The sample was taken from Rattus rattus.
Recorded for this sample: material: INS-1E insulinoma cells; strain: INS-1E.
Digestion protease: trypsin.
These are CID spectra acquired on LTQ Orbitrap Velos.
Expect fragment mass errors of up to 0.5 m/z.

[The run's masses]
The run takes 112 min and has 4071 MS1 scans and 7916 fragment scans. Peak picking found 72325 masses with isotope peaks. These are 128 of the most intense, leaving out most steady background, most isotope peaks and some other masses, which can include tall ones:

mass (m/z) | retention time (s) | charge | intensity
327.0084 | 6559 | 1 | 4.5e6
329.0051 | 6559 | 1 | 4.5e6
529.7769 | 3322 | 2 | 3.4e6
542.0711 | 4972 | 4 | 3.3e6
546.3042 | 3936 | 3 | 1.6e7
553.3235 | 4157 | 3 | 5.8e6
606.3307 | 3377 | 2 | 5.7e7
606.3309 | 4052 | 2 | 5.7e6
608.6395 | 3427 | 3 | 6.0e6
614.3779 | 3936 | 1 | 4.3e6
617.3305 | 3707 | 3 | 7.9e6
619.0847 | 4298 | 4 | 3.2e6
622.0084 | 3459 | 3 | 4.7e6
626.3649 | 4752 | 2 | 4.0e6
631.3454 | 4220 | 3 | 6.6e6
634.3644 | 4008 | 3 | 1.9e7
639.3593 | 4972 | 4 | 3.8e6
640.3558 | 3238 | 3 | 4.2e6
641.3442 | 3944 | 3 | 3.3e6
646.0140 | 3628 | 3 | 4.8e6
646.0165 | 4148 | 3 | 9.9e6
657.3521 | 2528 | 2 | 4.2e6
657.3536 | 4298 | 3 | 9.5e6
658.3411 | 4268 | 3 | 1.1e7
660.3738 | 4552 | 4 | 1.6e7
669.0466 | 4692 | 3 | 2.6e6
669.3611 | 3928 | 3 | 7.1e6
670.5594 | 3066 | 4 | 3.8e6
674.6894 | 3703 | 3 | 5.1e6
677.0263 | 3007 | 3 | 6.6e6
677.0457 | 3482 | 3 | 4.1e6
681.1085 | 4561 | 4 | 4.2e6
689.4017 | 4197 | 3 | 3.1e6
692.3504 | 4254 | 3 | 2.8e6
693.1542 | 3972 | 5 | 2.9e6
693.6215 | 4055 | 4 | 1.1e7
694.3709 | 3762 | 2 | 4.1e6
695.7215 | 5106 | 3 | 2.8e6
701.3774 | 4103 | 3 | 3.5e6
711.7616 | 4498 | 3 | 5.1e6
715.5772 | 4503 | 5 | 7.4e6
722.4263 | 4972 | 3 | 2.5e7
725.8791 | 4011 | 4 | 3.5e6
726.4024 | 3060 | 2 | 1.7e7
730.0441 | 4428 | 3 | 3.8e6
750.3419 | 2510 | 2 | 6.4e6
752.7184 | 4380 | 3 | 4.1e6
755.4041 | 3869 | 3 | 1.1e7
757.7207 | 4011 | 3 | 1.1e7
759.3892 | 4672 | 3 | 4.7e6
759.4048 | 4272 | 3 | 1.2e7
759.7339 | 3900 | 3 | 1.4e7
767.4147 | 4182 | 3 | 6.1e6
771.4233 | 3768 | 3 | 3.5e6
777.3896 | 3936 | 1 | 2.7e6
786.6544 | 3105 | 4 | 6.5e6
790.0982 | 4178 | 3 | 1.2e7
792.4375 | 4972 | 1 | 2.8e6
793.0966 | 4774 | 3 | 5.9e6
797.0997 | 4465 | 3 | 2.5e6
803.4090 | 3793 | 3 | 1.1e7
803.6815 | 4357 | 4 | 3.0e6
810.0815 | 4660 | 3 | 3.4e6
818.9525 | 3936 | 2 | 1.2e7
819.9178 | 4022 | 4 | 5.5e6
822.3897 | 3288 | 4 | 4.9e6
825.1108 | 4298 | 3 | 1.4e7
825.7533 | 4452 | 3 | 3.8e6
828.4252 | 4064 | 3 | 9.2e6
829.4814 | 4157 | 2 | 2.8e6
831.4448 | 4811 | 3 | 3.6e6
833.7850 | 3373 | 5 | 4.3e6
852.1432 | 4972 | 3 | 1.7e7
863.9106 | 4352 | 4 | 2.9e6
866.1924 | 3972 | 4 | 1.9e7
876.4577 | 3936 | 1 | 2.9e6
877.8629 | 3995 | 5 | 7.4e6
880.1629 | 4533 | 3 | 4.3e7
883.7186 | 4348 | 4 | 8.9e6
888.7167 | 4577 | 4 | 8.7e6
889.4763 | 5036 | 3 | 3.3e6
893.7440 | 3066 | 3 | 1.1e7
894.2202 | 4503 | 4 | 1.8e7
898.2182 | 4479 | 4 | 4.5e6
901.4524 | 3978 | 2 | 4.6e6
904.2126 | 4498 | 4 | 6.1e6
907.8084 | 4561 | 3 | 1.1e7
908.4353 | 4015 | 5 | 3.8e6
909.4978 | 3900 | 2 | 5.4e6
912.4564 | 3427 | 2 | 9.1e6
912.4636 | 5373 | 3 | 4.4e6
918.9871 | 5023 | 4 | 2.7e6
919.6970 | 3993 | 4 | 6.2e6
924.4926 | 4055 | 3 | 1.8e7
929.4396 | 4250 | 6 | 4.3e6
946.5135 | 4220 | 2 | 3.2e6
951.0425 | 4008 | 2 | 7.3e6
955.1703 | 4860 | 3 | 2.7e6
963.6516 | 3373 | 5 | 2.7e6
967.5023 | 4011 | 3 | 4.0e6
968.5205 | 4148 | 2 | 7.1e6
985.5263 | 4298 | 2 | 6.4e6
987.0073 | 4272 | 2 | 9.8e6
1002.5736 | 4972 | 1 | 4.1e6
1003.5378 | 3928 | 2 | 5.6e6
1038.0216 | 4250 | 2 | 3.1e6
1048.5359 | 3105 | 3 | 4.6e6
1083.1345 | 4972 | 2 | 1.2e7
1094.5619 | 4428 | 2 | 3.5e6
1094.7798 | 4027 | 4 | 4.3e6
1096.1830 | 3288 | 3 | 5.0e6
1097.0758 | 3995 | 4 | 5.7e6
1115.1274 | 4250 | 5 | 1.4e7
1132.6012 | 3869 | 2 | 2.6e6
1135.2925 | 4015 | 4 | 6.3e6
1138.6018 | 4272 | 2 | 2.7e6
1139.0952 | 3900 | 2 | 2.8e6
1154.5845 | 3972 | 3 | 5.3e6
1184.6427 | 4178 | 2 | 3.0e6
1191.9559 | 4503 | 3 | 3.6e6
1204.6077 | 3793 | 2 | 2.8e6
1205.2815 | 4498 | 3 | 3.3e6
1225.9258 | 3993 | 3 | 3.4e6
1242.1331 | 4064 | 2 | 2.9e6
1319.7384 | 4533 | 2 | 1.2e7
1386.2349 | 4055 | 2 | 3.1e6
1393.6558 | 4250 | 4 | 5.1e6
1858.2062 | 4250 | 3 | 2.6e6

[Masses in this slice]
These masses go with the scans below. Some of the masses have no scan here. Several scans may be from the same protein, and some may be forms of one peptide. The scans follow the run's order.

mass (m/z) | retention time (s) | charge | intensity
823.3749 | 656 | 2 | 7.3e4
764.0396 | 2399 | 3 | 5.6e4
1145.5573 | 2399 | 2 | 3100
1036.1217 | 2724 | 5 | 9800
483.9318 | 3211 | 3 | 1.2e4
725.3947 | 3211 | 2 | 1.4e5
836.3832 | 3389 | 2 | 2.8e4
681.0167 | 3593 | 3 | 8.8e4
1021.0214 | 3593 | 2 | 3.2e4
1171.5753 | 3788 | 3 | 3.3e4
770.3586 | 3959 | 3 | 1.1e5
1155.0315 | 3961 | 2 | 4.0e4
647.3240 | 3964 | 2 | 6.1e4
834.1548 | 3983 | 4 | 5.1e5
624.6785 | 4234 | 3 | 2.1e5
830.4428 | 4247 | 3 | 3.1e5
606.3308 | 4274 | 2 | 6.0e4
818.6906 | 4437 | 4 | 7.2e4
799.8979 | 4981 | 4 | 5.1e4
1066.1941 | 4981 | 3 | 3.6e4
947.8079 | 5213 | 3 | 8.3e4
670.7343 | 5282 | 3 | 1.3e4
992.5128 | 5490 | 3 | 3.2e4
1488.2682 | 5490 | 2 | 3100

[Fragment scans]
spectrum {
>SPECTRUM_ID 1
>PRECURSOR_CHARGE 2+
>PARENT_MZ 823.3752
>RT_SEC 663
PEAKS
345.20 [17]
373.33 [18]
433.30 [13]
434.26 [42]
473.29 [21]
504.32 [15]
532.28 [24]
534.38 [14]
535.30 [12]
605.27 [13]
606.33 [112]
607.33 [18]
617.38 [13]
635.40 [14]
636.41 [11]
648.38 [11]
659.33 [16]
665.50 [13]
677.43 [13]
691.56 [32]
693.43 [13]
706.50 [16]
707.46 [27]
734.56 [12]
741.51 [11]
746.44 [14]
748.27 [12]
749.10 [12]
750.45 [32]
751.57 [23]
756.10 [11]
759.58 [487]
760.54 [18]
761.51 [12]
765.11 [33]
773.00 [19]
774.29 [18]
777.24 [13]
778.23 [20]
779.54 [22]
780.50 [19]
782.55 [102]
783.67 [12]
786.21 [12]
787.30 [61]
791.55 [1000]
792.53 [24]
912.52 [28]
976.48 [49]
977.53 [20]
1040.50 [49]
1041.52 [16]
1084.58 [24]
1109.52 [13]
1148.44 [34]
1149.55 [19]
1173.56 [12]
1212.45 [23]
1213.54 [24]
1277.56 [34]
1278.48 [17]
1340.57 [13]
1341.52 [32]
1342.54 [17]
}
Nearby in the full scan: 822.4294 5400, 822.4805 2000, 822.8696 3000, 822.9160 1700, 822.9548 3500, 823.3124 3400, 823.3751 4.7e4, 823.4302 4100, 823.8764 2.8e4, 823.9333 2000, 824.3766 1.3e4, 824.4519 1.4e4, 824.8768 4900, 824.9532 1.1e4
Best match: (+304.21)-EGDSM(+15.99)M(+15.99)GEQVAR, probability 90%
What each peak is:
434.26,b1
606.33,b3
607.33,b3 iso1
1040.50,y9
1041.52,y9 iso1
1212.45,y11

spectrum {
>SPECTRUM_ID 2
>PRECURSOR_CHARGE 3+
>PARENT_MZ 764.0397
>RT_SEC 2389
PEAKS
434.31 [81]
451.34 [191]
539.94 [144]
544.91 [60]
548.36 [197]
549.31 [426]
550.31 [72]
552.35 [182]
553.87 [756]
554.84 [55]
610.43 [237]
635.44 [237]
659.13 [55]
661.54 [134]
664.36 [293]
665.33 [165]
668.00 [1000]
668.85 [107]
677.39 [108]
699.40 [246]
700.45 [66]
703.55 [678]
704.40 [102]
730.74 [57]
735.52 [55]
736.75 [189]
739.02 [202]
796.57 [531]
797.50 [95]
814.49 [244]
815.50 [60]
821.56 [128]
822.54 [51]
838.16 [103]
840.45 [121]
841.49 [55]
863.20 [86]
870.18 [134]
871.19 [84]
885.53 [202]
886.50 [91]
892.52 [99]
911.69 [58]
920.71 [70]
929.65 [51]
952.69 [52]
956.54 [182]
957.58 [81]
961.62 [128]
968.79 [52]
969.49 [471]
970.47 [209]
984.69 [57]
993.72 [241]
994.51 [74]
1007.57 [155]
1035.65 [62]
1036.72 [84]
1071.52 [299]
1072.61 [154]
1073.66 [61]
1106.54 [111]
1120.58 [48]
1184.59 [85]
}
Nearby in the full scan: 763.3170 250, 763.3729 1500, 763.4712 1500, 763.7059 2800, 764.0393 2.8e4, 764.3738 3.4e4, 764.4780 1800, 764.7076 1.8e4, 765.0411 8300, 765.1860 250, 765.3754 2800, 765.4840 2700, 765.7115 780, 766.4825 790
Best match: (+304.21)-EDQYEHLDAADM(+15.99)TK(+304.21), probability 99%
What each peak is:
434.31,b1
451.34,y1
549.31,b2
550.31,b2 iso1
552.35,y2
553.87,b6^2
610.43,b7^2
661.54,y9^2
668.00,b8^2
677.39,b3
699.40,y3
700.45,y3 iso1
703.55,b9^2
739.02,b10^2
796.57,b11^2
814.49,y4
815.50,y4 iso1
840.45,b4
841.49,b4 iso1
870.18,b12^2
885.53,y5
886.50,y5 iso1
956.54,y6
957.58,y6 iso1
969.49,b5
970.47,b5 iso1
1071.52,y7
1072.61,y7 iso1
1106.54,b6
1184.59,y8

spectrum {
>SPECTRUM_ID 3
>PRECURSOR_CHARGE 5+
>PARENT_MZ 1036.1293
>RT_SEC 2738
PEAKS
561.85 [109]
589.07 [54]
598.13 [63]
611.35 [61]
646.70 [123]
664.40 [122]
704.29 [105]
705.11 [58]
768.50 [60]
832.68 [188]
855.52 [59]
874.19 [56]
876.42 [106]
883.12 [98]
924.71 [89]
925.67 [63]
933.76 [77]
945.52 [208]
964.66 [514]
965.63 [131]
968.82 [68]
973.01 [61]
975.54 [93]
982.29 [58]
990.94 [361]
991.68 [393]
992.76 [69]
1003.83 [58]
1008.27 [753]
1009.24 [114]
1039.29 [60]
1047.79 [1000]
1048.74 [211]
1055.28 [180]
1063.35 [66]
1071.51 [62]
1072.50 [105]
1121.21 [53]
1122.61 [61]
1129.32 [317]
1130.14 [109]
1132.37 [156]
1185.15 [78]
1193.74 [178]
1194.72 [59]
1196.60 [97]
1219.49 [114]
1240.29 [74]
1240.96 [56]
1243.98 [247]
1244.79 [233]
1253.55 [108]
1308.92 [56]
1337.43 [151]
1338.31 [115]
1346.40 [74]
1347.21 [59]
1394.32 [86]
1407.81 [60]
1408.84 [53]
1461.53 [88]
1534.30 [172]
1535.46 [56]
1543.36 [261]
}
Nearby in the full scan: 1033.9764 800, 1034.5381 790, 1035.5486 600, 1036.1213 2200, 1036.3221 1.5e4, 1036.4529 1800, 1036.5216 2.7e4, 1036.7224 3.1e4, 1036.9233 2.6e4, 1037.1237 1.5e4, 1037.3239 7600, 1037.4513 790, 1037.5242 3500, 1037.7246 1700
Best match: DK(+304.21)TM(+15.99)QLLEELVSELQLTDPVSSGVTHMDNPPYYRITSGC(+57.02)K(+304.21), probability 65%; alternatively (+304.21)-ATDPGC(+57.02)RLC(+57.02)HFMGAAMVFFGLC(+57.02)PLLLGAAMAAERFVGITRPFSR, probability 10%; alternatively anything else, probability 25%
What each peak is (first sequence):
611.35,y2
975.54,b14^2
1219.49,y30^3

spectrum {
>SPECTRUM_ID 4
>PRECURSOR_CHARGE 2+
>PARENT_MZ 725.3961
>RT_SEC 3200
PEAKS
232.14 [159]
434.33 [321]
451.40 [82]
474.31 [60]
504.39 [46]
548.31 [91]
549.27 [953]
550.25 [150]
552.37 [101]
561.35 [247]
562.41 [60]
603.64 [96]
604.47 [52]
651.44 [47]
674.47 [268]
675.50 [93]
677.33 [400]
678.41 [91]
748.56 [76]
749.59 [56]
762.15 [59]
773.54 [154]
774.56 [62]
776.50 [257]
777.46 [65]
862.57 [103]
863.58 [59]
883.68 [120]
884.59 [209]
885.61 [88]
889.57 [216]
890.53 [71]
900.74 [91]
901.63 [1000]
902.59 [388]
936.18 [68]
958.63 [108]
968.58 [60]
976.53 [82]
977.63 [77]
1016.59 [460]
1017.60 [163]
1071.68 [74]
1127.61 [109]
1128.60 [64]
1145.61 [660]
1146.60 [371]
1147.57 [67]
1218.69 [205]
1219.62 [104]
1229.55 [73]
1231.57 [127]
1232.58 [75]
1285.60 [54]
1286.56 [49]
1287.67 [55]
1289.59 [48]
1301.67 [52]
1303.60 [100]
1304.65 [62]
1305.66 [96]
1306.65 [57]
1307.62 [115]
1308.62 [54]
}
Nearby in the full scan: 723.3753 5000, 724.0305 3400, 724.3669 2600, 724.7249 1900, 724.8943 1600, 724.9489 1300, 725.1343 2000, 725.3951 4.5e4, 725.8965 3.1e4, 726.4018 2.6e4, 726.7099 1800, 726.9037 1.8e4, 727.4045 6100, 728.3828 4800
Best match: (+304.21)-EDQVLSLEGR, probability 99%
What each peak is:
232.14,y2
434.33,b1
451.40,y8^2
474.31,y4
549.27,b2
550.25,b2 iso1
561.35,y5
562.41,y5 iso1
674.47,y6
675.50,y6 iso1
677.33,b3
678.41,b3 iso1
748.56,a4
773.54,y7
774.56,y7 iso1
776.50,b4
777.46,b4 iso1
884.59,y8-NH3
885.61,y8-NH3 iso1
889.57,b5
890.53,b5 iso1
901.63,y8
902.59,y8 iso1
958.63,b6-H2O
976.53,b6
1016.59,y9
1017.60,y9 iso1
1071.68,b7-H2O
1218.69,b8
1219.62,b8 iso1

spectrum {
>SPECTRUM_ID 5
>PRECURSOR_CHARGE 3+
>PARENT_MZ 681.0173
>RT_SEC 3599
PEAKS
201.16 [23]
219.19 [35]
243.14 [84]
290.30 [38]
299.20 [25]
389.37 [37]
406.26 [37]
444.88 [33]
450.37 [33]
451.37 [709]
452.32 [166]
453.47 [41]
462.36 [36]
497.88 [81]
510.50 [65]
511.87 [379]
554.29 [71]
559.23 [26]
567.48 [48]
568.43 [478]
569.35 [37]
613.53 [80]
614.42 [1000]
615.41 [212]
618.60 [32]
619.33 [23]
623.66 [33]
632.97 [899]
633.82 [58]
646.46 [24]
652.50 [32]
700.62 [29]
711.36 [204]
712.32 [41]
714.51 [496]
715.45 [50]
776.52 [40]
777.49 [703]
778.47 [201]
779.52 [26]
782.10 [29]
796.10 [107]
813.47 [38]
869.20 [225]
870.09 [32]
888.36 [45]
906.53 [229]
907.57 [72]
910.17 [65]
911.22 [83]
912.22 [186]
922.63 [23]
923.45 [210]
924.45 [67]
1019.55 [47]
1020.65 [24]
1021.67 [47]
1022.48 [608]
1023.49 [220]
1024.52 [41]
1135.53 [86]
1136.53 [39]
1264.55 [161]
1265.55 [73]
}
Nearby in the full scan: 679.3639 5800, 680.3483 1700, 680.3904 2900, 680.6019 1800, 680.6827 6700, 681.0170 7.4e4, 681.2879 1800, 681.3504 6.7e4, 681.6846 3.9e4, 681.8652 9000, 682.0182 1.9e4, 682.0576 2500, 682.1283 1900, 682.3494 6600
Best match: (+304.21)-M(+15.99)SGDPDVLEYYK(+304.21), probability 99%
What each peak is:
389.37,y3^2
451.37,y1
462.36,b6^2
510.50,y5^2
511.87,b7^2
568.43,b8^2 or a3
614.42,y2
615.41,y2 iso1
632.97,b9^2
711.36,b4
712.32,b4 iso1
714.51,b10^2
777.49,y3
778.47,y3 iso1
796.10,b11^2
906.53,y4
907.57,y4 iso1
923.45,b6
924.45,b6 iso1
1019.55,y5
1020.65,y5 iso1
1022.48,b7
1023.49,b7 iso1
1135.53,b8
1136.53,b8 iso1
1264.55,b9
1265.55,b9 iso1

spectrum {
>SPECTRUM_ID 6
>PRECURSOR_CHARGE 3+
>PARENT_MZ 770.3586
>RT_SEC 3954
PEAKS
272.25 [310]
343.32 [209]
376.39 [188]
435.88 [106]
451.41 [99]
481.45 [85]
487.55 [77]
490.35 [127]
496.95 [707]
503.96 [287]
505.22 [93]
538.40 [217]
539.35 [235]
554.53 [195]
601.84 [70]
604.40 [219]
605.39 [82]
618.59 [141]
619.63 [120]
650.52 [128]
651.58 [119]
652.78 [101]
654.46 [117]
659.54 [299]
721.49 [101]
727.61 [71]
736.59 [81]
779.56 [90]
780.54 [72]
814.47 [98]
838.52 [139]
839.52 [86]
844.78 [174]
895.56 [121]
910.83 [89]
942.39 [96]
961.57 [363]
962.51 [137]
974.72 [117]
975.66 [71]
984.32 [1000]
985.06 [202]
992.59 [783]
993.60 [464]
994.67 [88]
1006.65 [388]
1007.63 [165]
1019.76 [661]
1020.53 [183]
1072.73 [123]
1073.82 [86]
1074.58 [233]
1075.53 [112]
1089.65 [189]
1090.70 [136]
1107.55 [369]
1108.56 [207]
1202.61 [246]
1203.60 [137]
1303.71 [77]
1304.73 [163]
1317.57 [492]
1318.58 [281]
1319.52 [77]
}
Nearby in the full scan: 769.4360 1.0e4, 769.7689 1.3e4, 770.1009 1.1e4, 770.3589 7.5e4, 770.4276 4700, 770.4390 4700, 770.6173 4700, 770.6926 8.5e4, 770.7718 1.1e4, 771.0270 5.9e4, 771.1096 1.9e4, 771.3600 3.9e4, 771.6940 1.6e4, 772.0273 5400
Best match: (+304.21)-AYDC(+57.02)M(+15.99)LQDPGSFNFAPR, probability 99%
What each peak is:
272.25,y2
343.32,y3
376.39,b1 or y6^2
490.35,y4
496.95,y9^2
539.35,b2
554.53,y10^2
601.84,b7^2
604.40,y5
605.39,y5 iso1
618.59,y11^2
650.52,b8-H2O^2
654.46,b3
659.54,b8^2
727.61,b10-H2O^2
736.59,b10^2
814.47,b4
838.52,y7
839.52,y7 iso1
895.56,y8
961.57,b5
962.51,b5 iso1
984.32,b14^2
992.59,y9
993.60,y9 iso1
1019.76,b15^2
1074.58,b6
1075.53,b6 iso1
1107.55,y10
1108.56,y10 iso1
1202.61,b7
1203.60,b7 iso1
1317.57,b8
1318.58,b8 iso1

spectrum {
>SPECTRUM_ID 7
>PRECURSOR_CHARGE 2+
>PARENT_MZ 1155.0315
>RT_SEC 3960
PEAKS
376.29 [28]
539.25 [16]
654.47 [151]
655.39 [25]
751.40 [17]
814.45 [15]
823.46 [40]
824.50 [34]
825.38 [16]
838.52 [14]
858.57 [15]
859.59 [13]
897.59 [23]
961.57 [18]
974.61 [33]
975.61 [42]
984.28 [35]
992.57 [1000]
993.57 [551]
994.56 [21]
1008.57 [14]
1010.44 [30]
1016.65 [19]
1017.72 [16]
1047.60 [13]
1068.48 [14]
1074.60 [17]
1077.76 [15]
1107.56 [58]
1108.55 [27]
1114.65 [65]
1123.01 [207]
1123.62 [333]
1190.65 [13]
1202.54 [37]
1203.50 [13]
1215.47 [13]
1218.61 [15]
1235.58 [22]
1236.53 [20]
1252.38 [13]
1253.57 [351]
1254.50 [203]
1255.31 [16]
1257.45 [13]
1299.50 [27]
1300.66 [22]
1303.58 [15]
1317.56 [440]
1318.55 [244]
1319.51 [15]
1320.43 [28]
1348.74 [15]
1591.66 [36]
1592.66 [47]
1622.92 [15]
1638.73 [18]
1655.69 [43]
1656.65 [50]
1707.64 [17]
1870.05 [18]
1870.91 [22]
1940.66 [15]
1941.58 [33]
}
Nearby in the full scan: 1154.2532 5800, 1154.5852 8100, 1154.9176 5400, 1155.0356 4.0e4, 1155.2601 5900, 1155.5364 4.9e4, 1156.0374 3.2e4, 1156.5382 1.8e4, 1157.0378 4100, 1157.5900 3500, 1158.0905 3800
Same neutral mass as scan 6, in a different charge state and at about the same time. The peaks in common include scan 6's b3, b4, b7, b8, y9 and y10.
Best match: (+304.21)-AYDC(+57.02)M(+15.99)LQDPGSFNFAPR, probability 99%
What each peak is:
376.29,b1
654.47,b3
655.39,b3 iso1
751.40,y6
814.45,b4
974.61,y9-H2O
975.61,y9-NH3
992.57,y9
993.57,y9 iso1
1107.56,y10
1108.55,y10 iso1
1202.54,b7
1203.50,b7 iso1
1235.58,y11
1236.53,y11 iso1
1299.50,b8-H2O
1317.56,b8
1318.55,b8 iso1
1655.69,y14
1656.65,y14 iso1

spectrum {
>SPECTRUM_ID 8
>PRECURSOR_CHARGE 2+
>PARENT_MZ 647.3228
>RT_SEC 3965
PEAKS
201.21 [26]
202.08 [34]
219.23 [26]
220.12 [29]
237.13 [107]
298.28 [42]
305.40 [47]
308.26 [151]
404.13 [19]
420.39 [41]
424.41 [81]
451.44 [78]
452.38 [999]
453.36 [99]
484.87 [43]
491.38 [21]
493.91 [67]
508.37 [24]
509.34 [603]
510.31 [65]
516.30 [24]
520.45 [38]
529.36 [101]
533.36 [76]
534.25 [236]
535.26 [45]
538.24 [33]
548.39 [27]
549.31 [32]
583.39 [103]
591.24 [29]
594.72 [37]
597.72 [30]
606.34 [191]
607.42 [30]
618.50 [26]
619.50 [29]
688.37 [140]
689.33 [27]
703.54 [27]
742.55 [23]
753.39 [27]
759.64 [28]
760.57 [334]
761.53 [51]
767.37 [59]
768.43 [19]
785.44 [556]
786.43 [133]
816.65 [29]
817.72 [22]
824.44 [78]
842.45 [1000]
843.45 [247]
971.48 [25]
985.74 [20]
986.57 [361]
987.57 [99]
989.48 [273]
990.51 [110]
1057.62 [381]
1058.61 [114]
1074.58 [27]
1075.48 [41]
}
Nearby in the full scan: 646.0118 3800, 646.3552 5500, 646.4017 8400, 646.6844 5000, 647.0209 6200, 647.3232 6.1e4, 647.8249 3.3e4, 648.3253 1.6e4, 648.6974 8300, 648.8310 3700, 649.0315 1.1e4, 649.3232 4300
Best match: (+304.21)-FGPPGPEAW(+31.99), probability 90%
What each peak is:
219.23,y1-H2O
220.12,y1-NH3
237.13,y1
308.26,y2
424.41,a1
452.38,b1
453.36,b1 iso1
491.38,b2-H2O
509.34,b2
510.31,b2 iso1
516.30,y4-H2O
534.25,y4
535.26,y4 iso1
591.24,y5
606.34,b3
607.42,b3 iso1
688.37,y6
689.33,y6 iso1
703.54,b4
742.55,b5-H2O
760.57,b5
761.53,b5 iso1
767.37,y7-H2O
768.43,y7-H2O iso1
785.44,y7
786.43,y7 iso1
824.44,y8-H2O
842.45,y8
843.45,y8 iso1
986.57,b7
987.57,b7 iso1
1057.62,b8
1058.61,b8 iso1

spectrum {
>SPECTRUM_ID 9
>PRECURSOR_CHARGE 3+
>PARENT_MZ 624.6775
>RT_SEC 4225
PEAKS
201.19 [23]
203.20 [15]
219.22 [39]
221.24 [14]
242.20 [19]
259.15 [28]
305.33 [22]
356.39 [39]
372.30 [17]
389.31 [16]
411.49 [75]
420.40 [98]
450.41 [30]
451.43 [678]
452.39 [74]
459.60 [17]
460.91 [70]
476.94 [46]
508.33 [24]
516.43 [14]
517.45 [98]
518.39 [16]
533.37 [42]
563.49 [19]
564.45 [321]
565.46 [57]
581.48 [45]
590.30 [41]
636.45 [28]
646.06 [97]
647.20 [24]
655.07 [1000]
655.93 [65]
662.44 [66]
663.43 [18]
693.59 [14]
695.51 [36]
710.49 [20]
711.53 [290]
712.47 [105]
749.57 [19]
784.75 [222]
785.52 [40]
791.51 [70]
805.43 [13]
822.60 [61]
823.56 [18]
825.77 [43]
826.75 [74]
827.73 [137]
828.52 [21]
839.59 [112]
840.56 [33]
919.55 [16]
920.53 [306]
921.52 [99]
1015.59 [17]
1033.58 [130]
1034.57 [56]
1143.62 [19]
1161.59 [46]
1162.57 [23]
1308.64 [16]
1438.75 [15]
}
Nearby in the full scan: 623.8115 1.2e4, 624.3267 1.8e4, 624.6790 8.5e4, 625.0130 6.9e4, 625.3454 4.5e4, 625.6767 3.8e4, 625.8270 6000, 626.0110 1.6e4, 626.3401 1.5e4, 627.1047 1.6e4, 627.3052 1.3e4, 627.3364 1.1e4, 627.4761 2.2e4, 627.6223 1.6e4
Best match: (+304.21)-DLEEEIQM(+15.99)LK(+304.21), probability 99%
What each peak is:
356.39,y3^2
420.40,b1 or y4^2
451.43,y1
452.39,y1 iso1
460.91,b5^2
476.94,y5^2
508.33,b6-H2O^2
517.45,b6^2
533.37,b2
564.45,y2
565.46,y2 iso1
581.48,b7^2
646.06,b8-H2O^2
655.07,b8^2
662.44,b3
663.43,b3 iso1
711.53,y3
712.47,y3 iso1
791.51,b4
822.60,y4-NH3
823.56,y4-NH3 iso1
839.59,y4
840.56,y4 iso1
920.53,b5
921.52,b5 iso1
1033.58,b6
1034.57,b6 iso1
1161.59,b7
1162.57,b7 iso1

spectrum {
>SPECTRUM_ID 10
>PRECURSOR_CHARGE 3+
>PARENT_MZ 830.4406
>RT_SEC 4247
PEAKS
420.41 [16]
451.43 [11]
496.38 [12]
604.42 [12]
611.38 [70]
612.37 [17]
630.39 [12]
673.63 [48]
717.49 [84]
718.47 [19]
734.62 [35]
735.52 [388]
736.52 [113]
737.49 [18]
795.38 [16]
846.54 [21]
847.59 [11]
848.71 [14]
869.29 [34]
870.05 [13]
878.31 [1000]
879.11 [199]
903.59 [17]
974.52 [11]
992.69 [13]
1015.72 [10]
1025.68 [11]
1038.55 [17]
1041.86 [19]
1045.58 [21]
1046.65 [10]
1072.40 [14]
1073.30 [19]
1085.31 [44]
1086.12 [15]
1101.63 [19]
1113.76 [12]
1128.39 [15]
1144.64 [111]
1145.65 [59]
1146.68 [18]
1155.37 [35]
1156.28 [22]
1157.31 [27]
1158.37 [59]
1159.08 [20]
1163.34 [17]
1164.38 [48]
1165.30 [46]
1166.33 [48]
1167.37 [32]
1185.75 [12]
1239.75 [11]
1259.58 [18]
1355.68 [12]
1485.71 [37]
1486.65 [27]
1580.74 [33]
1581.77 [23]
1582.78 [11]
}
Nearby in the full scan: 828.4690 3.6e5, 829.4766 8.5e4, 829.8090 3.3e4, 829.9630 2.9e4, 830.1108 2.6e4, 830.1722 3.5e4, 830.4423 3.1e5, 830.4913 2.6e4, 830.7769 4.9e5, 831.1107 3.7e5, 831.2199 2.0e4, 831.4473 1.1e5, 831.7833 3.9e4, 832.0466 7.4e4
Best match: unassigned

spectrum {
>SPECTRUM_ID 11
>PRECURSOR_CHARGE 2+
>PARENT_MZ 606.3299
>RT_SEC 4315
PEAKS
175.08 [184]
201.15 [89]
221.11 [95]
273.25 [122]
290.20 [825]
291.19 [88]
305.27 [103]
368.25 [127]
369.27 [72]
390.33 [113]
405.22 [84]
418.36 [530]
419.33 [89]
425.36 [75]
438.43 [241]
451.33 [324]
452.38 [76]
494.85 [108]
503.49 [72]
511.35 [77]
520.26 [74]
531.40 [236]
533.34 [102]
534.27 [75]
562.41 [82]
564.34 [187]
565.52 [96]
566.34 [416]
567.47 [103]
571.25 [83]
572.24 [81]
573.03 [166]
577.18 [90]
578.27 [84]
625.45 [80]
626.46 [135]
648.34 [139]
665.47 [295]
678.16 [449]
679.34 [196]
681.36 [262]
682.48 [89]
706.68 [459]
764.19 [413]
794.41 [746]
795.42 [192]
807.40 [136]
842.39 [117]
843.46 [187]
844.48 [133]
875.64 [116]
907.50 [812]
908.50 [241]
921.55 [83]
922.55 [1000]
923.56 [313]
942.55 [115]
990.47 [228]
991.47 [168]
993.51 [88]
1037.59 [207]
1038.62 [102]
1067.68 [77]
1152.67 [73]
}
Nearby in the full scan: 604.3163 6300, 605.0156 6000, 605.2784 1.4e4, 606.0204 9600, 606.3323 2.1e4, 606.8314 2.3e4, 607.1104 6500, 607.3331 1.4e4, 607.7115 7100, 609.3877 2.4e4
Best match: unidentified

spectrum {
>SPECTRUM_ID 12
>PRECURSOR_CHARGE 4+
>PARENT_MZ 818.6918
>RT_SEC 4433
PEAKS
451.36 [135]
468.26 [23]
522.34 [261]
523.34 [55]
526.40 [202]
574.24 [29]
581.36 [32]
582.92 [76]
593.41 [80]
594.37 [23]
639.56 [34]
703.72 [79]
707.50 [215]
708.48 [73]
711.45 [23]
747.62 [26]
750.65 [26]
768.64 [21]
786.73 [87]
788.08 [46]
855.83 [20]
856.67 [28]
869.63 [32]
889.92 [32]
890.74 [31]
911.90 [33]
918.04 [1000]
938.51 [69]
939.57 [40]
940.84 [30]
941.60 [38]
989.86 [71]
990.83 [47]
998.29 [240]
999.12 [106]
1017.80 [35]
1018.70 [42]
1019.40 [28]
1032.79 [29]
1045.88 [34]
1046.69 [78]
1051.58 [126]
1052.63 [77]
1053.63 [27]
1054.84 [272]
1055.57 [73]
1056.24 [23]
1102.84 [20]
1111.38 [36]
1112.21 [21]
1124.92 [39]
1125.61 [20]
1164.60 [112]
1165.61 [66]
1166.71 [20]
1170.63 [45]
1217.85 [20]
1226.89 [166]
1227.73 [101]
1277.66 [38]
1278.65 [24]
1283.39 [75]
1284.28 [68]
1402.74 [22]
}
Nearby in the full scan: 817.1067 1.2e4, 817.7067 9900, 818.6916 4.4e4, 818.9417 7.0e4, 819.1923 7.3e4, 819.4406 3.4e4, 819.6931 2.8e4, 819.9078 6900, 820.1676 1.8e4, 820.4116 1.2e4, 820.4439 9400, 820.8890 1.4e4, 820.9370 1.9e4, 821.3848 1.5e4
Best match: (+304.21)-YINENLIIN(+0.98)TDELGRDC(+57.02)LINAAK(+304.21), probability 80%; alternatively anything else, probability 20%
What each peak is:
451.36,y1
468.26,b1
522.34,y2
523.34,y2 iso1
526.40,b6^2
581.36,b2
593.41,y3
594.37,y3 iso1
707.50,y4
708.48,y4 iso1
711.45,y10^2
869.63,b12^2
889.92,y13^2
938.51,b5
939.57,b5 iso1
998.29,y15^2
1051.58,b6
1052.63,b6 iso1
1054.84,y16^2
1164.60,b7
1165.61,b7 iso1
1226.89,b18^2
1277.66,b8
1278.65,b8 iso1

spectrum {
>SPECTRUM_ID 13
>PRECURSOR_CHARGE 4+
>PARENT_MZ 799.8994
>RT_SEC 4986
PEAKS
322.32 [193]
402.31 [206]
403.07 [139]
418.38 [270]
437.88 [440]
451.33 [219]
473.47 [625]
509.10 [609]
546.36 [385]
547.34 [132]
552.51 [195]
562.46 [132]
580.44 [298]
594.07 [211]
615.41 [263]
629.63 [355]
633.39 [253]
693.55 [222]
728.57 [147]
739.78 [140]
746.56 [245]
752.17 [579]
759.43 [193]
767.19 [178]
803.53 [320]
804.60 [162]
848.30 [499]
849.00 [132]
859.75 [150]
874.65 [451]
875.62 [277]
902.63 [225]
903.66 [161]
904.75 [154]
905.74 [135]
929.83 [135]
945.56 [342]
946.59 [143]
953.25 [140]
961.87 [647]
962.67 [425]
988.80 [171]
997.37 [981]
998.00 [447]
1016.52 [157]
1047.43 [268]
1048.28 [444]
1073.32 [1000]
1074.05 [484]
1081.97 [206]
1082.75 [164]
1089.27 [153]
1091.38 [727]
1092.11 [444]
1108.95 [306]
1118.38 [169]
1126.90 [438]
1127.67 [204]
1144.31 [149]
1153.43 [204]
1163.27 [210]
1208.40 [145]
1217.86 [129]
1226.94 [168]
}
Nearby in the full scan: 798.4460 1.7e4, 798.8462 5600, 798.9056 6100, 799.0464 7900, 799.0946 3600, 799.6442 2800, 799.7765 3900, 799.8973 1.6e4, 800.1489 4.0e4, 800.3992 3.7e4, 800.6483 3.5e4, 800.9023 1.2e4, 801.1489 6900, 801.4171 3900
Best match: (+304.21)-LQSLGAAASTANLLDDVEGHAYEEDFR, probability 99%
What each peak is:
322.32,y2
418.38,b1
546.36,b2
547.34,b2 iso1
562.46,y9^2
615.41,b3-H2O
633.39,b3
728.57,b4-H2O
746.56,b4
752.17,b13^2
803.53,b5
804.60,b5 iso1
848.30,y14^2
874.65,b6
875.62,b6 iso1
945.56,b7
946.59,b7 iso1
961.87,y16^2
997.37,y17^2
1016.52,b8
1047.43,y18^2
1091.38,y19^2
1126.90,y20^2

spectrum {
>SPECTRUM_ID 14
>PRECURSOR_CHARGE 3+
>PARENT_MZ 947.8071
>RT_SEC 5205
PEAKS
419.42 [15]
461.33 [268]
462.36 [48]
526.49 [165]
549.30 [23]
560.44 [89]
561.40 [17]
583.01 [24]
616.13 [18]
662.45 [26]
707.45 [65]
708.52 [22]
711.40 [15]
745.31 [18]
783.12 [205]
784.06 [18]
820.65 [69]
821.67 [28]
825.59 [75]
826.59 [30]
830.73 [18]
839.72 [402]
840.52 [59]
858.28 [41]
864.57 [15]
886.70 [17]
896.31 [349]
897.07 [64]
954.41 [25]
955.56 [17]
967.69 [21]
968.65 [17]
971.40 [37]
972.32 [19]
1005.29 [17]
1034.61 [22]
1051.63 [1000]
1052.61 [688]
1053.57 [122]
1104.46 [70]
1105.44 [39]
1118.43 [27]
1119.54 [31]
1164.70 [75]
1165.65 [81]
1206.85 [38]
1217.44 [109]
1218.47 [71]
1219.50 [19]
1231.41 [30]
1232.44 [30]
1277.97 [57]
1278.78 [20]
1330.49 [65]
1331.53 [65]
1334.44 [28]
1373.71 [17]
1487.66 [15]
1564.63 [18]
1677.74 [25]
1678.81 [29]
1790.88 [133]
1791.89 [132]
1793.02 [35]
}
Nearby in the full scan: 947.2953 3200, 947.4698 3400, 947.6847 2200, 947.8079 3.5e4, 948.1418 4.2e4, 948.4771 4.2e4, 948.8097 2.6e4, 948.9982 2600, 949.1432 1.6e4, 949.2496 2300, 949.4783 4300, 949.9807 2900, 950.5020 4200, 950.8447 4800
Best match: (+304.21)-RVFIM(+15.99)DSC(+47.98)DELIPEYLNFIR, probability 80%; alternatively anything else, probability 20%
What each peak is:
461.33,b1
462.36,b1 iso1
526.49,y8^2
549.30,y4
560.44,b2
561.40,b2 iso1
583.01,y9^2
662.45,y5
707.45,b3
708.52,b3 iso1
783.12,b10^2
820.65,b4
821.67,b4 iso1
825.59,y6
826.59,y6 iso1
839.72,b11^2
896.31,b12^2
954.41,y7
955.56,y7 iso1
967.69,b5
1034.61,y8-NH3
1051.63,y8
1052.61,y8 iso1
1164.70,y9
1334.44,b19^2
1677.74,b11
1678.81,b11 iso1
1790.88,b12
1791.89,b12 iso1

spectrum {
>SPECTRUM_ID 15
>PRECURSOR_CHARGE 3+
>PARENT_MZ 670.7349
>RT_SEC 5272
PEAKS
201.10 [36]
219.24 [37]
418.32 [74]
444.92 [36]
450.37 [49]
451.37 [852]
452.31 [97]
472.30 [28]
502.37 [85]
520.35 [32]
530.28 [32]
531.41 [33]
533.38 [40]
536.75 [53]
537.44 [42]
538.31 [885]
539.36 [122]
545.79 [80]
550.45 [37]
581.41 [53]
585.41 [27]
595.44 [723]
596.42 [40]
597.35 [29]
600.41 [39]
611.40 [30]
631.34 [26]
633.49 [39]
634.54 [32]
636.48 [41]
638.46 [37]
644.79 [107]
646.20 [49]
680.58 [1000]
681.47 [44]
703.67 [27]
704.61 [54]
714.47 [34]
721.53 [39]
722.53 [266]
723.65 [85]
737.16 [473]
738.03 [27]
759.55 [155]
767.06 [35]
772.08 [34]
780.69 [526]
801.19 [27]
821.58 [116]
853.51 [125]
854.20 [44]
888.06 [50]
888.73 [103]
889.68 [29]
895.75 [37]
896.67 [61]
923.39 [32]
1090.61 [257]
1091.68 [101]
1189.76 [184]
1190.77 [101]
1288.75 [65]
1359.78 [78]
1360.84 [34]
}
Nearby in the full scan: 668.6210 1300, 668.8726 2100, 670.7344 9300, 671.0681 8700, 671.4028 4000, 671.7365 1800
Best match: (+304.21)-LDLIESDVVALSK(+304.21), probability 99%
What each peak is:
418.32,b1
451.37,y1
452.31,y1 iso1
520.35,y2-H2O
533.38,b2
538.31,y2
539.36,y2 iso1
545.79,b7^2
595.44,b8^2
633.49,y3-H2O
644.79,b9^2
680.58,b10^2
722.53,y4
723.65,y4 iso1
737.16,b11^2
759.55,b4
780.69,b12^2
821.58,y5
888.73,b5
889.68,b5 iso1
1090.61,b7
1091.68,b7 iso1
1189.76,b8
1190.77,b8 iso1
1288.75,b9
1359.78,b10
1360.84,b10 iso1

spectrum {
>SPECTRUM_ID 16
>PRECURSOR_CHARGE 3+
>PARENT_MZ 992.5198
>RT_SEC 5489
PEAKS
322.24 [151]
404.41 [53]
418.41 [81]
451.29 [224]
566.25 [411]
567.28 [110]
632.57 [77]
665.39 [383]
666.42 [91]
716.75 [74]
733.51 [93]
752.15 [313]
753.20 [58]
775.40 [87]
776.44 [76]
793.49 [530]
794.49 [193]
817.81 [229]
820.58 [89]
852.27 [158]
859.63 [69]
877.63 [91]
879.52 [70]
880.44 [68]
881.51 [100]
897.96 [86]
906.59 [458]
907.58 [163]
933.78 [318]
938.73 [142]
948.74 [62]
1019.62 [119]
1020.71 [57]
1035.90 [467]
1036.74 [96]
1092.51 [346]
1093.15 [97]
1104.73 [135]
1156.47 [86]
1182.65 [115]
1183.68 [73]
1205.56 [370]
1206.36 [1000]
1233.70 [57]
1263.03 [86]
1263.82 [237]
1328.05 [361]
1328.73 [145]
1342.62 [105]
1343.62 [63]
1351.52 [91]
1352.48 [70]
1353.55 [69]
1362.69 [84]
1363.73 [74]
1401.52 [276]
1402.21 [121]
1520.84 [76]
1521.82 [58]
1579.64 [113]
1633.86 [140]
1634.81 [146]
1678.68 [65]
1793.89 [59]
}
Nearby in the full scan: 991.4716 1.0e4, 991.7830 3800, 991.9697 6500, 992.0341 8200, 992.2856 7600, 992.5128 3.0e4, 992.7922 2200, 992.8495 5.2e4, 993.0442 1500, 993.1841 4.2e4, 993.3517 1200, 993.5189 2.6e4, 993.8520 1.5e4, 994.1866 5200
Best match: (+304.21)-LTTLSGVQEESALC(+57.02)YLLQVDEFR, probability 90%
What each peak is:
322.24,y2
418.41,b1
451.29,y3
566.25,y4
567.28,y4 iso1
665.39,y5
666.42,y5 iso1
733.51,b4
752.15,b12-H2O^2
775.40,y6-H2O
793.49,y6
794.49,y6 iso1
817.81,b13^2
820.58,b5
859.63,b6-H2O
877.63,b6
897.96,b14^2
906.59,y7
907.58,y7 iso1
948.74,a7
1019.62,y8
1020.71,y8 iso1
1035.90,b16^2
1092.51,b17^2
1104.73,b8
1156.47,b18^2
1182.65,y9
1183.68,y9 iso1
1205.56,b19^2
1233.70,b9
1263.03,b20^2
1328.05,b21^2
1342.62,y10
1343.62,y10 iso1
1362.69,b10
1363.73,b10 iso1
1401.52,b22^2
1520.84,b12
1521.82,b12 iso1
1633.86,b13
1634.81,b13 iso1
1793.89,b14

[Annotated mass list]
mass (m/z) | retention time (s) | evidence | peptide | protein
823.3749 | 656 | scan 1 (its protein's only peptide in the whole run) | (+304.21)-EGDSM(+15.99)M(+15.99)GEQVAR | Ptgr1 (rests on one peptide)
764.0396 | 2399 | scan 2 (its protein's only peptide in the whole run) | (+304.21)-EDQYEHLDAADM(+15.99)TK(+304.21) | Hspa4 (rests on one peptide)
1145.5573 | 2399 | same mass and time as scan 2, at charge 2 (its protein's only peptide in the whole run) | (+304.21)-EDQYEHLDAADM(+15.99)TK(+304.21) | Hspa4 (rests on one peptide)
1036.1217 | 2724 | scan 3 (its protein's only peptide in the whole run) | DK(+304.21)TM(+15.99)QLLEELVSELQLTDPVSSGVTHMDNPPYYRITSGC(+57.02)K(+304.21) (uncertain) | Fryl, if the peptide is right (rests on one peptide)
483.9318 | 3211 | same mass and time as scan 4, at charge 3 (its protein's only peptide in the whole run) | (+304.21)-EDQVLSLEGR | Pars2 (rests on one peptide)
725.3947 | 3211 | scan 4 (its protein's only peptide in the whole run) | (+304.21)-EDQVLSLEGR | Pars2 (rests on one peptide)
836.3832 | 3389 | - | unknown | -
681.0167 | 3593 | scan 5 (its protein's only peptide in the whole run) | (+304.21)-M(+15.99)SGDPDVLEYYK(+304.21) | Gab2 (rests on one peptide)
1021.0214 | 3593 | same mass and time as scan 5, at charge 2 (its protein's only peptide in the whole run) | (+304.21)-M(+15.99)SGDPDVLEYYK(+304.21) | Gab2 (rests on one peptide)
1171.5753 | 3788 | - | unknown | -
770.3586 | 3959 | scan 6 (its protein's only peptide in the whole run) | (+304.21)-AYDC(+57.02)M(+15.99)LQDPGSFNFAPR | Svil (rests on one peptide)
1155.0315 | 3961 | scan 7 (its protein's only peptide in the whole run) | (+304.21)-AYDC(+57.02)M(+15.99)LQDPGSFNFAPR | Svil (rests on one peptide)
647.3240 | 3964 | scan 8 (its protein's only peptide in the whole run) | (+304.21)-FGPPGPEAW(+31.99) | Pold1 (rests on one peptide)
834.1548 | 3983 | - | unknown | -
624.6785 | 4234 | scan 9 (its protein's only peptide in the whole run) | (+304.21)-DLEEEIQM(+15.99)LK(+304.21) | Erc1 (rests on one peptide)
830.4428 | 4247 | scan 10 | unknown | -
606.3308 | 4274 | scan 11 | unknown | -
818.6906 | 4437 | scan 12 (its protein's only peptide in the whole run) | (+304.21)-YINENLIIN(+0.98)TDELGRDC(+57.02)LINAAK(+304.21) (uncertain) | Tcp1, if the peptide is right (rests on one peptide)
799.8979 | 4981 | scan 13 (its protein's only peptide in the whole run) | (+304.21)-LQSLGAAASTANLLDDVEGHAYEEDFR | Cuedc1 (rests on one peptide)
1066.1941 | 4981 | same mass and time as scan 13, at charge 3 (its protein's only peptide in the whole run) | (+304.21)-LQSLGAAASTANLLDDVEGHAYEEDFR | Cuedc1 (rests on one peptide)
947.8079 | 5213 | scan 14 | (+304.21)-RVFIM(+15.99)DSC(+47.98)DELIPEYLNFIR (uncertain) | Hsp90ab1, if the peptide is right
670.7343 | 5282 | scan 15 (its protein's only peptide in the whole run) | (+304.21)-LDLIESDVVALSK(+304.21) | Efcab14 (rests on one peptide)
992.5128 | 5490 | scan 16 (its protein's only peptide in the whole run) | (+304.21)-LTTLSGVQEESALC(+57.02)YLLQVDEFR | Cpsf2 (rests on one peptide)
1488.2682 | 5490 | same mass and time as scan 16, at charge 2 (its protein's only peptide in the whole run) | (+304.21)-LTTLSGVQEESALC(+57.02)YLLQVDEFR | Cpsf2 (rests on one peptide)